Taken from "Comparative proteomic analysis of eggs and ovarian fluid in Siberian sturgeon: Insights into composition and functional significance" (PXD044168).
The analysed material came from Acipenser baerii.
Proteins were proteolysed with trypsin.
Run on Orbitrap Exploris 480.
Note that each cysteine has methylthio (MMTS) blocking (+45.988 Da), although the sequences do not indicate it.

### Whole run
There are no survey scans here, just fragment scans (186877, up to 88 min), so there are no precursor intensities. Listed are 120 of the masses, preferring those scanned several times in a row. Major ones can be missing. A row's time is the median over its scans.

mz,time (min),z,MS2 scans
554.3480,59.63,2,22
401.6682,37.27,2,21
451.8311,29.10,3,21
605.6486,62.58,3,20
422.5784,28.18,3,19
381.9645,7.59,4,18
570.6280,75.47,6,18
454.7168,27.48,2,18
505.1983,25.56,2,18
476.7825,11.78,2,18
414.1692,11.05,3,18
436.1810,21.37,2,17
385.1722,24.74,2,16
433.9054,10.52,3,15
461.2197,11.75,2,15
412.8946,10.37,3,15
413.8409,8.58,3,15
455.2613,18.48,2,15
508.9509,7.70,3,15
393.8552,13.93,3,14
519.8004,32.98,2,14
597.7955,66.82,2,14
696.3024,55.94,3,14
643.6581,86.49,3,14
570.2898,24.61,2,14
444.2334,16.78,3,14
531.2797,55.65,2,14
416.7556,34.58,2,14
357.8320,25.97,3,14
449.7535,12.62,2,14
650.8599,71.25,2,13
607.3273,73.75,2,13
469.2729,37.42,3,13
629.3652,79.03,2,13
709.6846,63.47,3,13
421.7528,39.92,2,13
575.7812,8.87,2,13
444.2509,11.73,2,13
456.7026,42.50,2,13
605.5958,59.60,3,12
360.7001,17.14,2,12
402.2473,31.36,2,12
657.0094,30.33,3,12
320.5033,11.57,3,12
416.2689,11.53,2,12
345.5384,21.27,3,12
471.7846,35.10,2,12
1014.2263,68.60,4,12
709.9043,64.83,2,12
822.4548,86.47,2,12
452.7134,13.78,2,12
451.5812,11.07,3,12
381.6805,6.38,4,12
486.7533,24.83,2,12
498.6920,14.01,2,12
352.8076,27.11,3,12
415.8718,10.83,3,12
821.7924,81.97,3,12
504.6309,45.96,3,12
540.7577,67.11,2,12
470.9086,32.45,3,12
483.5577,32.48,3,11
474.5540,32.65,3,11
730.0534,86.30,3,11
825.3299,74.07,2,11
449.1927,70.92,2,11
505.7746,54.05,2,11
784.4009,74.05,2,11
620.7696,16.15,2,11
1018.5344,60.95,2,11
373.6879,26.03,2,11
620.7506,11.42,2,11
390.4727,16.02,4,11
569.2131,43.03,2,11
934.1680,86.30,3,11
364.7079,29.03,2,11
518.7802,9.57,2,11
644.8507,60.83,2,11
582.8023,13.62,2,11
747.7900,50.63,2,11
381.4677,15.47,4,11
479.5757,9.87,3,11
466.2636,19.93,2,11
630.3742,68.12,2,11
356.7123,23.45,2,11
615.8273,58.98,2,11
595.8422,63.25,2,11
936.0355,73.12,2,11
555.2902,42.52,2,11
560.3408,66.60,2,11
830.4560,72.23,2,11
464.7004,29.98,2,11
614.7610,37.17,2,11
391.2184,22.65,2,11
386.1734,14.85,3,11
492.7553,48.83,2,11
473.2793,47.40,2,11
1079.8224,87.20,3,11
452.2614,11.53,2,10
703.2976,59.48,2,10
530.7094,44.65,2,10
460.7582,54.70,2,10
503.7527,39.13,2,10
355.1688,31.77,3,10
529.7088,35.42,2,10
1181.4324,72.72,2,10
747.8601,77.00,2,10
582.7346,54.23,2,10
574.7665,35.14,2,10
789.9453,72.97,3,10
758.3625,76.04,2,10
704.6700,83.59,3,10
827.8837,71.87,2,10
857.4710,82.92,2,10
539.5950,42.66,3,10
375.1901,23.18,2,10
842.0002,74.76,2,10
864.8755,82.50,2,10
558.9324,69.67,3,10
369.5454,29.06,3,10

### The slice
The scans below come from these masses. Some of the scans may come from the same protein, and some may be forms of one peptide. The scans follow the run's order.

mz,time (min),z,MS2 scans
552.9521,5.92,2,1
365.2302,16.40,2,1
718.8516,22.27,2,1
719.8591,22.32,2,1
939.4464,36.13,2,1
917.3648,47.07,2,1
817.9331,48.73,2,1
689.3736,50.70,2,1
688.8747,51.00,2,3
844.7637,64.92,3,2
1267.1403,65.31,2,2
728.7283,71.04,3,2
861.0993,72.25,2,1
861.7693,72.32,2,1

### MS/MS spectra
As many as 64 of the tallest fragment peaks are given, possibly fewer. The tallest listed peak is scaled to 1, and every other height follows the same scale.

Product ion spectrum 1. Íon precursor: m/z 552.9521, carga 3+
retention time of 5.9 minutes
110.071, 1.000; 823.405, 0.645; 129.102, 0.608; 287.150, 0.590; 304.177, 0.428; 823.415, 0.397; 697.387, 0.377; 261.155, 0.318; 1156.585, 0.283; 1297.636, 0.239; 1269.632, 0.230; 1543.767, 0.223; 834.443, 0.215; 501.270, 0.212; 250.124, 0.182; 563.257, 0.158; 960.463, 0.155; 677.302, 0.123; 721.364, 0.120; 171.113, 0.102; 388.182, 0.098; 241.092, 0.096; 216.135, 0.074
Top candidate: LGSKDPVHPNDHVNK
ID confidence: 0.99
Next best: none close
From: Fumarate hydratase, mitochondrial (fh, A0AAD8GC77, Acipenser oxyrinchus)
Fragment annotation: y2 261.155, y7 823.405, y8 960.463, y10 1156.585, y14 1543.767, b2 171.113, b5 501.270, b7 697.387, b8 834.443, b12 1297.636, y1-H2O 129.102, a12 1269.632, int SK 216.135, int GSKD 388.182, int PNDHV 563.257, int PNDHVN 677.302, imm. H 110.071

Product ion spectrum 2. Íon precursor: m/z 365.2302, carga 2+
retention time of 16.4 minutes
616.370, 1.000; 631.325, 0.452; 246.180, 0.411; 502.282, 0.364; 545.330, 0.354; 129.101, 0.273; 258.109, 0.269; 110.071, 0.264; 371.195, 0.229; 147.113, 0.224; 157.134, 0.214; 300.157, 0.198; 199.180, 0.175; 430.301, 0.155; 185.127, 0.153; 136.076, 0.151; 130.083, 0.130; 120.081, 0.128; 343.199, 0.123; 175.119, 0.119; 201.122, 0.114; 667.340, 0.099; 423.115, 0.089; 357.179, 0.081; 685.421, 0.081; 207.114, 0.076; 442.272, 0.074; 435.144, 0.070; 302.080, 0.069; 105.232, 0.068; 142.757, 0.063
Top candidate: IADAIVK
ID confidence: 0.99
Next best: none close
From: Fumarate hydratase, mitochondrial (fh, A0AAD8GC77, Acipenser oxyrinchus)
Fragment annotation: y1 147.113, y2 246.180, y4 430.301, y5 545.330, y6 616.370, b2 185.127, b3 300.157, b4 371.195, y1-H2O 129.101, a2 157.134, a4 343.199, int ADA 258.109

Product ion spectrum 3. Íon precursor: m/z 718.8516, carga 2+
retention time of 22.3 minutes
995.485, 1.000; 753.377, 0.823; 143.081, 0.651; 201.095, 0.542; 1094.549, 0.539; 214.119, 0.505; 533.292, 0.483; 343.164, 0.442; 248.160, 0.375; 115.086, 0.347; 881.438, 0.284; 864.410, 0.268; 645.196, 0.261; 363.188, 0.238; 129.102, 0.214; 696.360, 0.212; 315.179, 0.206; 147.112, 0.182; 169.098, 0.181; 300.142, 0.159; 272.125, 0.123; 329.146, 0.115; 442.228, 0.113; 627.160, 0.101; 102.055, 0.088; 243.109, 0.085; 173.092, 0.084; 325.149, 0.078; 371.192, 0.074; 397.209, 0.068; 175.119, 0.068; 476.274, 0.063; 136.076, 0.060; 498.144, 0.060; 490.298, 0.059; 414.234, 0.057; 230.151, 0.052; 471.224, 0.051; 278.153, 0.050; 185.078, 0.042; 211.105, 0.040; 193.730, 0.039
Top candidate: AAAEVNQGYGLDTK
ID confidence: 0.99
Next best: none close
From: Fumarate hydratase, mitochondrial (fh, A0AAD8GC77, Acipenser oxyrinchus)
Fragment annotation: y1 147.112, y2 248.160, y3 363.188, y4 476.274, y5 533.292, y6 696.360, y7 753.377, y8 881.438, y9 995.485, y10 1094.549, b2 143.081, b3 214.119, b4 343.164, b5 442.228, y1-H2O 129.102, y2-H2O 230.151, y8-NH3 864.410, b4-H2O 325.149, a2 115.086, a5 414.234, int NQ 243.109, int AAE 272.125, int AAEV 371.192, imm. E 102.055, imm. Y 136.076

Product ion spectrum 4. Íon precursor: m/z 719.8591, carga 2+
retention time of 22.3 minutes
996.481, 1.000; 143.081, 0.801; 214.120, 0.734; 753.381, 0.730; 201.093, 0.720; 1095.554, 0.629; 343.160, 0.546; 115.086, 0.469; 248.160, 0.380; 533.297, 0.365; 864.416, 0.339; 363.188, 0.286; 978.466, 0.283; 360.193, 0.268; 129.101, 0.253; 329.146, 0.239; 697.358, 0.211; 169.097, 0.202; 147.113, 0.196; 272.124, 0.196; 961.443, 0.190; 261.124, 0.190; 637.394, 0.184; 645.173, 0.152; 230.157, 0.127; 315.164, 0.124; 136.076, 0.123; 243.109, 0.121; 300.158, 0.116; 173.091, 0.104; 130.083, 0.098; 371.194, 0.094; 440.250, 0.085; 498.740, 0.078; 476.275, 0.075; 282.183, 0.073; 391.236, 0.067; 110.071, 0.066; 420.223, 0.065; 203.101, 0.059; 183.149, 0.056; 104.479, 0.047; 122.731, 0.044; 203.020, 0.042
Top candidate: AAAEVNQGYGLDTK at M+2
ID confidence: 0.60
Next best: AAAEVN[+0.9840]QGYGLDTK at M+1 (0.35)
From: Fumarate hydratase, mitochondrial (fh, A0AAD8GC77, Acipenser oxyrinchus)
Fragment annotation for the leading candidate: y1 147.113, y2 248.160, y3 363.188, y4 476.275, y5 533.297, y7 753.381, b2 143.081, b3 214.120, b4 343.160, b10 961.443, y1-H2O 129.101, y8-NH3 864.416, y9-NH3 978.466, a2 115.086, int NQ 243.109, int AAE 272.124, int AEV 300.158, int AAEV 371.194, imm. Y 136.076

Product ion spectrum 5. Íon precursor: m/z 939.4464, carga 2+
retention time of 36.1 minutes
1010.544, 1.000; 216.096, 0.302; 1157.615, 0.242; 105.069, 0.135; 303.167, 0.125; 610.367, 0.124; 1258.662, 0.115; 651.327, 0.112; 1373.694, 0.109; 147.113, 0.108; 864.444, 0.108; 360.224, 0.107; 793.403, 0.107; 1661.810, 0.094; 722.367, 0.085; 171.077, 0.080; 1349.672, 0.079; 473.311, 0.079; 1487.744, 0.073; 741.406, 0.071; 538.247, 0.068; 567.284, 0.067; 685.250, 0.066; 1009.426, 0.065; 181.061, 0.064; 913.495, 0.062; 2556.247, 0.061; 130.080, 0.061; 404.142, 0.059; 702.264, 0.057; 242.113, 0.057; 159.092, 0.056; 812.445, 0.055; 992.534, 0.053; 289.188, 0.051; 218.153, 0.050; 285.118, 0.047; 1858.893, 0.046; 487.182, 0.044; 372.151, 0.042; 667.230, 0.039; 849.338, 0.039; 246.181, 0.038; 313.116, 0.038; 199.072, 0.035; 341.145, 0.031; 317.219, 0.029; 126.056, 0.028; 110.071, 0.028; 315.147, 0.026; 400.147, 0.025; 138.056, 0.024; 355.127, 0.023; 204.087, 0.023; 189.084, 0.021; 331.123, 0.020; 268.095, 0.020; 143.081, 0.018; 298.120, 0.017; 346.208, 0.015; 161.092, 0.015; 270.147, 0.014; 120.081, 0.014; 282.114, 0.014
Top candidate: SQSSNDTFPTAMHIAAAK at M+1
ID confidence: 0.99
Next best: none close
From: Fumarate hydratase, mitochondrial (fh, A0AAD8GC77, Acipenser oxyrinchus)
Fragment annotation: y1 147.113, y2 218.153, y3 289.188, y4 360.224, y5 473.311, y6 610.367, y7 741.406, y8 812.445, y9 913.495, y10 1010.544, y11 1157.615, y12 1258.662, y13 1373.694, y14 1487.744, y16 1661.810, b2 216.096, y10-H2O 992.534, b2-NH3 199.072, b3-H2O 285.118, b4-H2O 372.151, b5-NH3 487.182, b7-H2O 702.264, b8-H2O 849.338, int AA 143.081, int PTA 270.147, int NDT-H2O 313.116, int NDT 331.123, int SSND 404.142, int PTAMH 538.247, int PTAMHI 651.327, imm. H 110.071, imm. F 120.081

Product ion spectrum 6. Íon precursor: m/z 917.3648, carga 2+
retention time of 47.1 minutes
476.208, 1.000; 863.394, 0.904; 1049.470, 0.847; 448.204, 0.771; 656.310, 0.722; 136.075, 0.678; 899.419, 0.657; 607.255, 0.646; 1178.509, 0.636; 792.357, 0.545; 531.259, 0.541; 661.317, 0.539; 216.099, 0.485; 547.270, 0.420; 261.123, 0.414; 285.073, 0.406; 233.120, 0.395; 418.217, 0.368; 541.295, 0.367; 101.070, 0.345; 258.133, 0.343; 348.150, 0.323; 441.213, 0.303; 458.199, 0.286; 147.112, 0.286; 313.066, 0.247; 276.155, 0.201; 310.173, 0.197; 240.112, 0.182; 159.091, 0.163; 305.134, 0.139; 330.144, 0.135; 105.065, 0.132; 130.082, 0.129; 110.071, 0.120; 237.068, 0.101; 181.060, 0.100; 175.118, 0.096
Top candidate: YCSQQEWAMNVGDEK
ID confidence: 0.99
Next best: none close
From: Catechol O-methyltransferase (Comt, A0AAD8FWL4, Acipenser oxyrinchus)
Fragment annotation: y1 147.112, y2 276.155, y4 448.204, y5 547.270, y6 661.317, y7 792.357, y8 863.394, y9 1049.470, y10 1178.509, b2 313.066, a2 285.073, int SQ 216.099, imm. Q 101.070, imm. Y 136.075, imm. W 159.091

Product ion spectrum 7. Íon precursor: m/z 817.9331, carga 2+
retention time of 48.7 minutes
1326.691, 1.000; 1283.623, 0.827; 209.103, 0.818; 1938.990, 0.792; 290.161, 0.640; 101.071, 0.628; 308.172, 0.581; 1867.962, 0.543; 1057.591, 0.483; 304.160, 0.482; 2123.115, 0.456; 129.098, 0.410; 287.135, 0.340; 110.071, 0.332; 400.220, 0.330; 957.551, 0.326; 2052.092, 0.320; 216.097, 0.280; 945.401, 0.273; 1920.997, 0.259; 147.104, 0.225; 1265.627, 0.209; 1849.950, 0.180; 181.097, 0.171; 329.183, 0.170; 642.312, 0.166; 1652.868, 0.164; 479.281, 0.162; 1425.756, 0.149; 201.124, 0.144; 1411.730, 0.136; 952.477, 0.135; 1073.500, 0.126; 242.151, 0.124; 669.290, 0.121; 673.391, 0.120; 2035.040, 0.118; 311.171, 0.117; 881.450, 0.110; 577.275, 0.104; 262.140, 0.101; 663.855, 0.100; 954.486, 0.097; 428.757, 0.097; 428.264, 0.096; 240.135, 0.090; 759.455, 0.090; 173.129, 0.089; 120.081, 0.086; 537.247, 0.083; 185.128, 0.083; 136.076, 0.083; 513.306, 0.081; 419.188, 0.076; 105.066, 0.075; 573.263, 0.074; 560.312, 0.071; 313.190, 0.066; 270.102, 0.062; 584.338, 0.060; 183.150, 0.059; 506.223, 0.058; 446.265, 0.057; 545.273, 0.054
Top candidate: HAVPGDPTSVLNAIDK at M+1
ID confidence: 0.90
Next best: none close
From: Catechol O-methyltransferase (Comt, A0AAD8FWL4, Acipenser oxyrinchus)
Fragment annotation: y2 262.140, y4 446.265, y5 560.312, y6 673.391, y10 1057.591, y13 1326.691, y13++ 663.855, y14 1425.756, b2 209.103, b3 308.172, b6 577.275, b3-H2O 290.161, imm. H 110.071

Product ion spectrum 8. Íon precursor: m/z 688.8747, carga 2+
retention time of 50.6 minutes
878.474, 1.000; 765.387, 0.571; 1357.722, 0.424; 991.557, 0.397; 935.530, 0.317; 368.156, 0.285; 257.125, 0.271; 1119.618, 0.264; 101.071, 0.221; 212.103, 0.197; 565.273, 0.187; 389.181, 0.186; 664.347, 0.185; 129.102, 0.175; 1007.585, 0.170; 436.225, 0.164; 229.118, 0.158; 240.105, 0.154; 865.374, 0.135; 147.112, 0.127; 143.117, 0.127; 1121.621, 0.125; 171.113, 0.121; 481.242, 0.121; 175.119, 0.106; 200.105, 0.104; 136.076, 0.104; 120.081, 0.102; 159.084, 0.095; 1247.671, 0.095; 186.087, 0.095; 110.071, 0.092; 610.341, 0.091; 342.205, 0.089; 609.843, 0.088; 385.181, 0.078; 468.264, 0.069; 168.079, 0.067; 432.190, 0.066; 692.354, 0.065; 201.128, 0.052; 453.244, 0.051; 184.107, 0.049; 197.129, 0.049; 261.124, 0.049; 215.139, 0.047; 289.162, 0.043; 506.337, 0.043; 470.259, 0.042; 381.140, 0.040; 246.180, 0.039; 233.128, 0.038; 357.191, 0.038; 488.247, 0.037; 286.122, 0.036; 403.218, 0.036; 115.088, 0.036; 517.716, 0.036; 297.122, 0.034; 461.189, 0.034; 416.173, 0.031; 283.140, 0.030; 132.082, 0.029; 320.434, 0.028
Top candidate: QGAQILTVEFNR at M+1
ID confidence: 0.99
Next best: none close
From: Catechol O-methyltransferase (Comt, A0AAD8FWL4, Acipenser oxyrinchus)
Fragment annotation: y1 175.119, y2 289.162, y3 436.225, y4 565.273, y5 664.347, y6 765.387, y7 878.474, y8 991.557, y9 1119.618, y11 1247.671, b2 186.087, b3 257.125, b4 385.181, b2-H2O 168.079, b4-NH3 368.156, b5-NH3 481.242, a1 101.071, a4 357.191, int LT-H2O 197.129, int AQ 200.105, int LT 215.139, int VE 229.118, imm. F 120.081

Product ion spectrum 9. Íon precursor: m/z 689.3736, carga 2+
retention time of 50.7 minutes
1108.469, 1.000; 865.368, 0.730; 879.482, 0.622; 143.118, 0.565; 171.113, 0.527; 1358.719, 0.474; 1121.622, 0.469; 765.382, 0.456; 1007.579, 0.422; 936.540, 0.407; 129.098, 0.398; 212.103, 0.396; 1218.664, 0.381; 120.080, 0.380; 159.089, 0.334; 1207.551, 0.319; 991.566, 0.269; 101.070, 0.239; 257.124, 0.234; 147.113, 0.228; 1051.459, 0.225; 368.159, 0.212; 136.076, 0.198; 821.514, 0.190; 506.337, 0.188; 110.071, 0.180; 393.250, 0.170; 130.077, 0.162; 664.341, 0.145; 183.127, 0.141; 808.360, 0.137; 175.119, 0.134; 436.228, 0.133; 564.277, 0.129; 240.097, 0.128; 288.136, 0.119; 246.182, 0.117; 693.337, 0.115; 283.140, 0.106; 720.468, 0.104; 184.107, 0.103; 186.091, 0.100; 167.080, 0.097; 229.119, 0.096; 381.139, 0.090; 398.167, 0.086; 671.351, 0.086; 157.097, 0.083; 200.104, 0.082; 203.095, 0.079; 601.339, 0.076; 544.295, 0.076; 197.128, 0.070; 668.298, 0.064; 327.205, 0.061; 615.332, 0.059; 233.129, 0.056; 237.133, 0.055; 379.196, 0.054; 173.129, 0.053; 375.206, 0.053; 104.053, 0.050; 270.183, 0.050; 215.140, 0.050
Top candidate: QGAQILTVEFNR at M+2
ID confidence: 0.90
Next best: none close
From: Catechol O-methyltransferase (Comt, A0AAD8FWL4, Acipenser oxyrinchus)
Fragment annotation: y1 175.119, y3 436.228, y5 664.341, y6 765.382, y8 991.566, b2 186.091, b3 257.124, y11-H2O++ 615.332, b3-NH3 240.097, b4-NH3 368.159, a1 101.070, imm. F 120.080
Looks chimeric with: ASPNADTTILFVK, charge 2, m/z 688.87; its peaks: y1 147.113, y2 246.182, y3 393.250, y4 506.337, y6 720.468, y7 821.514, y8 936.540, y9 1007.579, y10 1121.622, y11 1218.664

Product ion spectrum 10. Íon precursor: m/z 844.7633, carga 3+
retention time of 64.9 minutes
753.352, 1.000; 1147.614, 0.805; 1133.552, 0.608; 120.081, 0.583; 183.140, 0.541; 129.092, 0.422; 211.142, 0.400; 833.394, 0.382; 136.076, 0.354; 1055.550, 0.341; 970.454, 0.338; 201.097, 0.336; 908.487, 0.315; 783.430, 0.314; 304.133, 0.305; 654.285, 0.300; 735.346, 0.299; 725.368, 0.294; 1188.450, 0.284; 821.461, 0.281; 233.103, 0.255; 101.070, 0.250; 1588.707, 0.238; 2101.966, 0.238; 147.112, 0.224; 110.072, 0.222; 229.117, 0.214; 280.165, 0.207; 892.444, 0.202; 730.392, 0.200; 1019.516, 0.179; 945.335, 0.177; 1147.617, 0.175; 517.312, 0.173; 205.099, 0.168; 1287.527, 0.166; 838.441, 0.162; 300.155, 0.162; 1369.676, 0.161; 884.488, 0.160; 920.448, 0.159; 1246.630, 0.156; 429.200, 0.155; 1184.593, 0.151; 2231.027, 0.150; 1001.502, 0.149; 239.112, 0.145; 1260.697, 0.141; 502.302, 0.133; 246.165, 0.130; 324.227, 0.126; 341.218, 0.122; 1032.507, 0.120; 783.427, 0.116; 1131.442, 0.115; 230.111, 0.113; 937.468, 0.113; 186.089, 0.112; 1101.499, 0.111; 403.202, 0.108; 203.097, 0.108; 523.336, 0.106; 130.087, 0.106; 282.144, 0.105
Top candidate: THTQDAVPLSLGQEFSGYVQQVK
ID confidence: 0.90
Next best: none close
From: Fumarate hydratase, mitochondrial (fh, A0AAD8GC77, Acipenser oxyrinchus)
Fragment annotation: y1 147.112, y4 502.302, y7 821.461, y8 908.487, y9 1055.550, y10 1184.593, y12 1369.676, b2 239.112, b6 654.285, b7 753.352, y1-NH3 130.087, b7-H2O 735.346, b10-H2O 1032.507, imm. Q 101.070, imm. H 110.072, imm. F 120.081, imm. Y 136.076

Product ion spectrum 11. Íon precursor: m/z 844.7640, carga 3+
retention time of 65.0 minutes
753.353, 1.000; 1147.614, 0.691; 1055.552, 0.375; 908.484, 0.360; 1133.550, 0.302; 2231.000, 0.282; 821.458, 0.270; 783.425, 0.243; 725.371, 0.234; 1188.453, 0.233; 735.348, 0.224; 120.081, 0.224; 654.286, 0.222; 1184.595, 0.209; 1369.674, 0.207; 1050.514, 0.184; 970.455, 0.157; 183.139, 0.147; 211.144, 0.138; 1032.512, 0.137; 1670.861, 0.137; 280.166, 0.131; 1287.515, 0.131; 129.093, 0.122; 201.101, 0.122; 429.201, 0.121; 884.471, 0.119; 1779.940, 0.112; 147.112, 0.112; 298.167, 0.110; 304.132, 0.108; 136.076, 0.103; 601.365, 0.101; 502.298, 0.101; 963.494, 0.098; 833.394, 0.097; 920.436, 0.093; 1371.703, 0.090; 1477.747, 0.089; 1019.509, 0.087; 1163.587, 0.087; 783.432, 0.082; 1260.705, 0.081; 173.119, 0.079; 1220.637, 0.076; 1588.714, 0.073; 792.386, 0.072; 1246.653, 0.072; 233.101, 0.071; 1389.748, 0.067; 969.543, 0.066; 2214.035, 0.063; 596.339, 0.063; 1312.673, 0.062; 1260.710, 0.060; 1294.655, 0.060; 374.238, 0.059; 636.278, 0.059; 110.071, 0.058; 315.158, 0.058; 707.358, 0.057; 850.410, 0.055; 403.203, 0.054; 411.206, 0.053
Same precursor as scan 10 and at about the same time. The peaks in common include scan 10's b7, y1, y4, y7, y8, y9, y10 and y12.
Top candidate: THTQDAVPLSLGQEFSGYVQQVK
ID confidence: 0.99
Next best: none close
From: Fumarate hydratase, mitochondrial (fh, A0AAD8GC77, Acipenser oxyrinchus)
Fragment annotation: y1 147.112, y3 374.238, y4 502.298, y5 601.365, y7 821.458, y8 908.484, y9 1055.552, y10 1184.595, y11 1312.673, y12 1369.674, y16 1779.940, b6 654.286, b7 753.353, b8 850.410, b9 963.494, b10 1050.514, b11 1163.587, b12 1220.637, b14 1477.747, y11-H2O 1294.655, b6-H2O 636.278, b7-H2O 735.348, b8-NH3 833.394, b10-H2O 1032.512, int PL 211.144, int PLSLGQ 596.339, imm. H 110.071, imm. F 120.081, imm. Y 136.076

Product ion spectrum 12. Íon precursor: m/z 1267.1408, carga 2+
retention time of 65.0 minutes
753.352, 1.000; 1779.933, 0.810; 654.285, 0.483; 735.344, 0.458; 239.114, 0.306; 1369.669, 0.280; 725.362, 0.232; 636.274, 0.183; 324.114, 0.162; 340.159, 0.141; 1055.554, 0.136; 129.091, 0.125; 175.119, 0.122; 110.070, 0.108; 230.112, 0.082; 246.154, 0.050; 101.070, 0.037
Top candidate: THTQDAVPLSLGQEFSGYVQQVK at M+1
ID confidence: 0.90
Next best: none close
From: Fumarate hydratase, mitochondrial (fh, A0AAD8GC77, Acipenser oxyrinchus)
Fragment annotation: y9 1055.554, y12 1369.669, y16 1779.933, b2 239.114, b3 340.159, b6 654.285, b7 753.352, b6-H2O 636.274, b7-H2O 735.344, a7 725.362, int TQ 230.112, imm. Q 101.070, imm. H 110.070

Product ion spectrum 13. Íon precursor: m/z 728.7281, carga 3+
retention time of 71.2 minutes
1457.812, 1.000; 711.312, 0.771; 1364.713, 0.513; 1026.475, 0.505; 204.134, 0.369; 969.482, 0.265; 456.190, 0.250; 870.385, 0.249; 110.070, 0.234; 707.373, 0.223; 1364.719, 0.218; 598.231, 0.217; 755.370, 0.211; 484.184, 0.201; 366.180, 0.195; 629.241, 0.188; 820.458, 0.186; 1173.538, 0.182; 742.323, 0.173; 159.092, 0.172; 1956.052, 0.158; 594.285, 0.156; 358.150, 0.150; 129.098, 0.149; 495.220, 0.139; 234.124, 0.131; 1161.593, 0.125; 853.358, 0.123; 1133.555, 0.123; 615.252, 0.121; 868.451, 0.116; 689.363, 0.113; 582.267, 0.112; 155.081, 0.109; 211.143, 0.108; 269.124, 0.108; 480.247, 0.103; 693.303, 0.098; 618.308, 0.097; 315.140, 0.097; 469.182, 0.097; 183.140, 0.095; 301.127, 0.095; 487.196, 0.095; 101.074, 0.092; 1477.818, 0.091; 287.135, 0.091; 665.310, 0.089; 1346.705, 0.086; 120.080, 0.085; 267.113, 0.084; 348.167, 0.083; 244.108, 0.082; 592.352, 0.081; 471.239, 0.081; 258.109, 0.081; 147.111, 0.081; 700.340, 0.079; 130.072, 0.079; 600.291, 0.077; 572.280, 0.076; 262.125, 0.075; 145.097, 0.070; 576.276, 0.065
Top candidate: EVHEVLLPGLQTLHDALDGK
ID confidence: 0.99
Next best: none close
From: Fumarate hydratase, mitochondrial (fh, A0AAD8GC77, Acipenser oxyrinchus)
Fragment annotation: y1 147.111, y2 204.134, y6 618.308, y7 755.370, y8 868.451, y13 1364.719, y14 1477.818, y18 1956.052, b3 366.180, b4 495.220, b5 594.285, b6 707.373, b7 820.458, y6-H2O 600.291, y13-H2O 1346.705, b3-H2O 348.167, b5-H2O 576.276, b6-H2O 689.363, imm. H 110.070

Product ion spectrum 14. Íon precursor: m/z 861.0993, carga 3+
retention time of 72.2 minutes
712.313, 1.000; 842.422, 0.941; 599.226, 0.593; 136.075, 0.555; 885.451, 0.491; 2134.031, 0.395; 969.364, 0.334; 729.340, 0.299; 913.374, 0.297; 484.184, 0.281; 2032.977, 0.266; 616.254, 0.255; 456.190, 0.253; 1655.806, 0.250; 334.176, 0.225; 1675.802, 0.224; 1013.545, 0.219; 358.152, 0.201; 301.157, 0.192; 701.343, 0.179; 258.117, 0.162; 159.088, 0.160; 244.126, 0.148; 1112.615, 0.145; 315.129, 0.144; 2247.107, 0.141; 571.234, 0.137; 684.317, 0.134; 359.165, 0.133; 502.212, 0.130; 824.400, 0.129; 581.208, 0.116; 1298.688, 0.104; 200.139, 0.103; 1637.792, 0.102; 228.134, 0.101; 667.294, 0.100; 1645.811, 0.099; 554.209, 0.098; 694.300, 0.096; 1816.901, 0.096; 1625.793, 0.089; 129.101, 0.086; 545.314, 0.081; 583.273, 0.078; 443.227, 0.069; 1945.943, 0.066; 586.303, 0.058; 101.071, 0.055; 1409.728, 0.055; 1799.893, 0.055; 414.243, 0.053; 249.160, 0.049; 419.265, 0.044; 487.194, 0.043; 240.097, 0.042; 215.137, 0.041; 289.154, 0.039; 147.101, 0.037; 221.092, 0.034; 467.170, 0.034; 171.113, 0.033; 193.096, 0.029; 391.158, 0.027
Top candidate: LGYLTSEQFDQWVKPQDMLGPK at M+1
ID confidence: 0.99
Next best: none close
From: Fumarate hydratase, mitochondrial (fh, A0AAD8GC77, Acipenser oxyrinchus)
Fragment annotation: y5 545.314, y8 885.451, y8++ 443.227, y9 1013.545, y10 1112.615, y11 1298.688, y15 1816.901, y16 1945.943, y17 2032.977, y18 2134.031, y19 2247.107, b2 171.113, b3 334.176, y1-H2O 129.101, y12-NH3 1409.728, y15-NH3 1799.893, int QFD 391.158, imm. Q 101.071, imm. Y 136.075

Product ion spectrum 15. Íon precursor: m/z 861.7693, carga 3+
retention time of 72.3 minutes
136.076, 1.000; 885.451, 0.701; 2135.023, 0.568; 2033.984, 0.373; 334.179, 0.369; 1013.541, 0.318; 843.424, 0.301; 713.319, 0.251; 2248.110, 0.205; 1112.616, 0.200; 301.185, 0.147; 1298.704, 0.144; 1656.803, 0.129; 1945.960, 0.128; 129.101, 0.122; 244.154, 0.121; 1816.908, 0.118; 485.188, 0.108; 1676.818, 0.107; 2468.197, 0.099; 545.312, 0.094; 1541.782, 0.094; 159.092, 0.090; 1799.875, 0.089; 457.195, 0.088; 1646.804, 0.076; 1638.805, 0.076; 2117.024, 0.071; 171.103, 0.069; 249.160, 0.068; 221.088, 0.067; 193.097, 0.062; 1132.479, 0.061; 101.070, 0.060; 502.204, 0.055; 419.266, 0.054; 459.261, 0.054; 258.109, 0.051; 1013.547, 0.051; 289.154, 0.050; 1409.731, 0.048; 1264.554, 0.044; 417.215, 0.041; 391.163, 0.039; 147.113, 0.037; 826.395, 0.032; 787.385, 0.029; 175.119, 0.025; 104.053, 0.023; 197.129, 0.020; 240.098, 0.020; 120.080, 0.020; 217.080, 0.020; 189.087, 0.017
Top candidate: LGYLTSEQFDQWVKPQDMLGPK at M+3
ID confidence: 0.99
Next best: none close
From: Fumarate hydratase, mitochondrial (fh, A0AAD8GC77, Acipenser oxyrinchus)
Fragment annotation: y1 147.113, y3 301.185, y5 545.312, y8 885.451, y9 1013.547, y10 1112.616, y11 1298.704, y13 1541.782, y15 1816.908, y16 1945.960, b3 334.179, y1-H2O 129.101, y12-NH3 1409.731, y15-NH3 1799.875, y18-NH3 2117.024, int TS 189.087, int EQ-H2O 240.098, int EQ 258.109, int QFD 391.163, imm. Q 101.070, imm. M 104.053, imm. F 120.080, imm. Y 136.076, imm. W 159.092

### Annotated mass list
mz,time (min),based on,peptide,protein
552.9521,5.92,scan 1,LGSKDPVHPNDHVNK,"Fumarate hydratase, mitochondrial (A0AAD8GC77)"
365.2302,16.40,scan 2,IADAIVK,"Fumarate hydratase, mitochondrial (A0AAD8GC77)"
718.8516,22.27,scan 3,AAAEVNQGYGLDTK,"Fumarate hydratase, mitochondrial (A0AAD8GC77)"
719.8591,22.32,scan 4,AAAEVNQGYGLDTK at M+2 (uncertain),"Fumarate hydratase, mitochondrial (A0AAD8GC77)"
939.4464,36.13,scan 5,SQSSNDTFPTAMHIAAAK at M+1,"Fumarate hydratase, mitochondrial (A0AAD8GC77)"
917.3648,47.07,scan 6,YCSQQEWAMNVGDEK,Comt
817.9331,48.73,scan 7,HAVPGDPTSVLNAIDK at M+1,Comt
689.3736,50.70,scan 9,QGAQILTVEFNR at M+2,Comt
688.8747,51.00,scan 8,QGAQILTVEFNR at M+1,Comt
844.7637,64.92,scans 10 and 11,THTQDAVPLSLGQEFSGYVQQVK,"Fumarate hydratase, mitochondrial (A0AAD8GC77)"
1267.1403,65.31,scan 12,THTQDAVPLSLGQEFSGYVQQVK at M+1,"Fumarate hydratase, mitochondrial (A0AAD8GC77)"
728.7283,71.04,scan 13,EVHEVLLPGLQTLHDALDGK,"Fumarate hydratase, mitochondrial (A0AAD8GC77)"
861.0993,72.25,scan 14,LGYLTSEQFDQWVKPQDMLGPK at M+1,"Fumarate hydratase, mitochondrial (A0AAD8GC77)"
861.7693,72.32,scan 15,LGYLTSEQFDQWVKPQDMLGPK at M+3,"Fumarate hydratase, mitochondrial (A0AAD8GC77)"

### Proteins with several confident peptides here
- Scans 1, 2, 3, 4, 5, 10, 11, 12, 13, 14 and 15: 7 peptides of Fumarate hydratase, mitochondrial (fh, A0AAD8GC77, Acipenser oxyrinchus). These scans cover residues 98-118, 165-217, 230-252 and 485-506 of its 506 residues.
- Scans 6, 7, 8 and 9: 3 peptides of Catechol O-methyltransferase (Comt, A0AAD8FWL4, Acipenser oxyrinchus). These scans cover residues 61-91 and 127-138 of its 255 residues.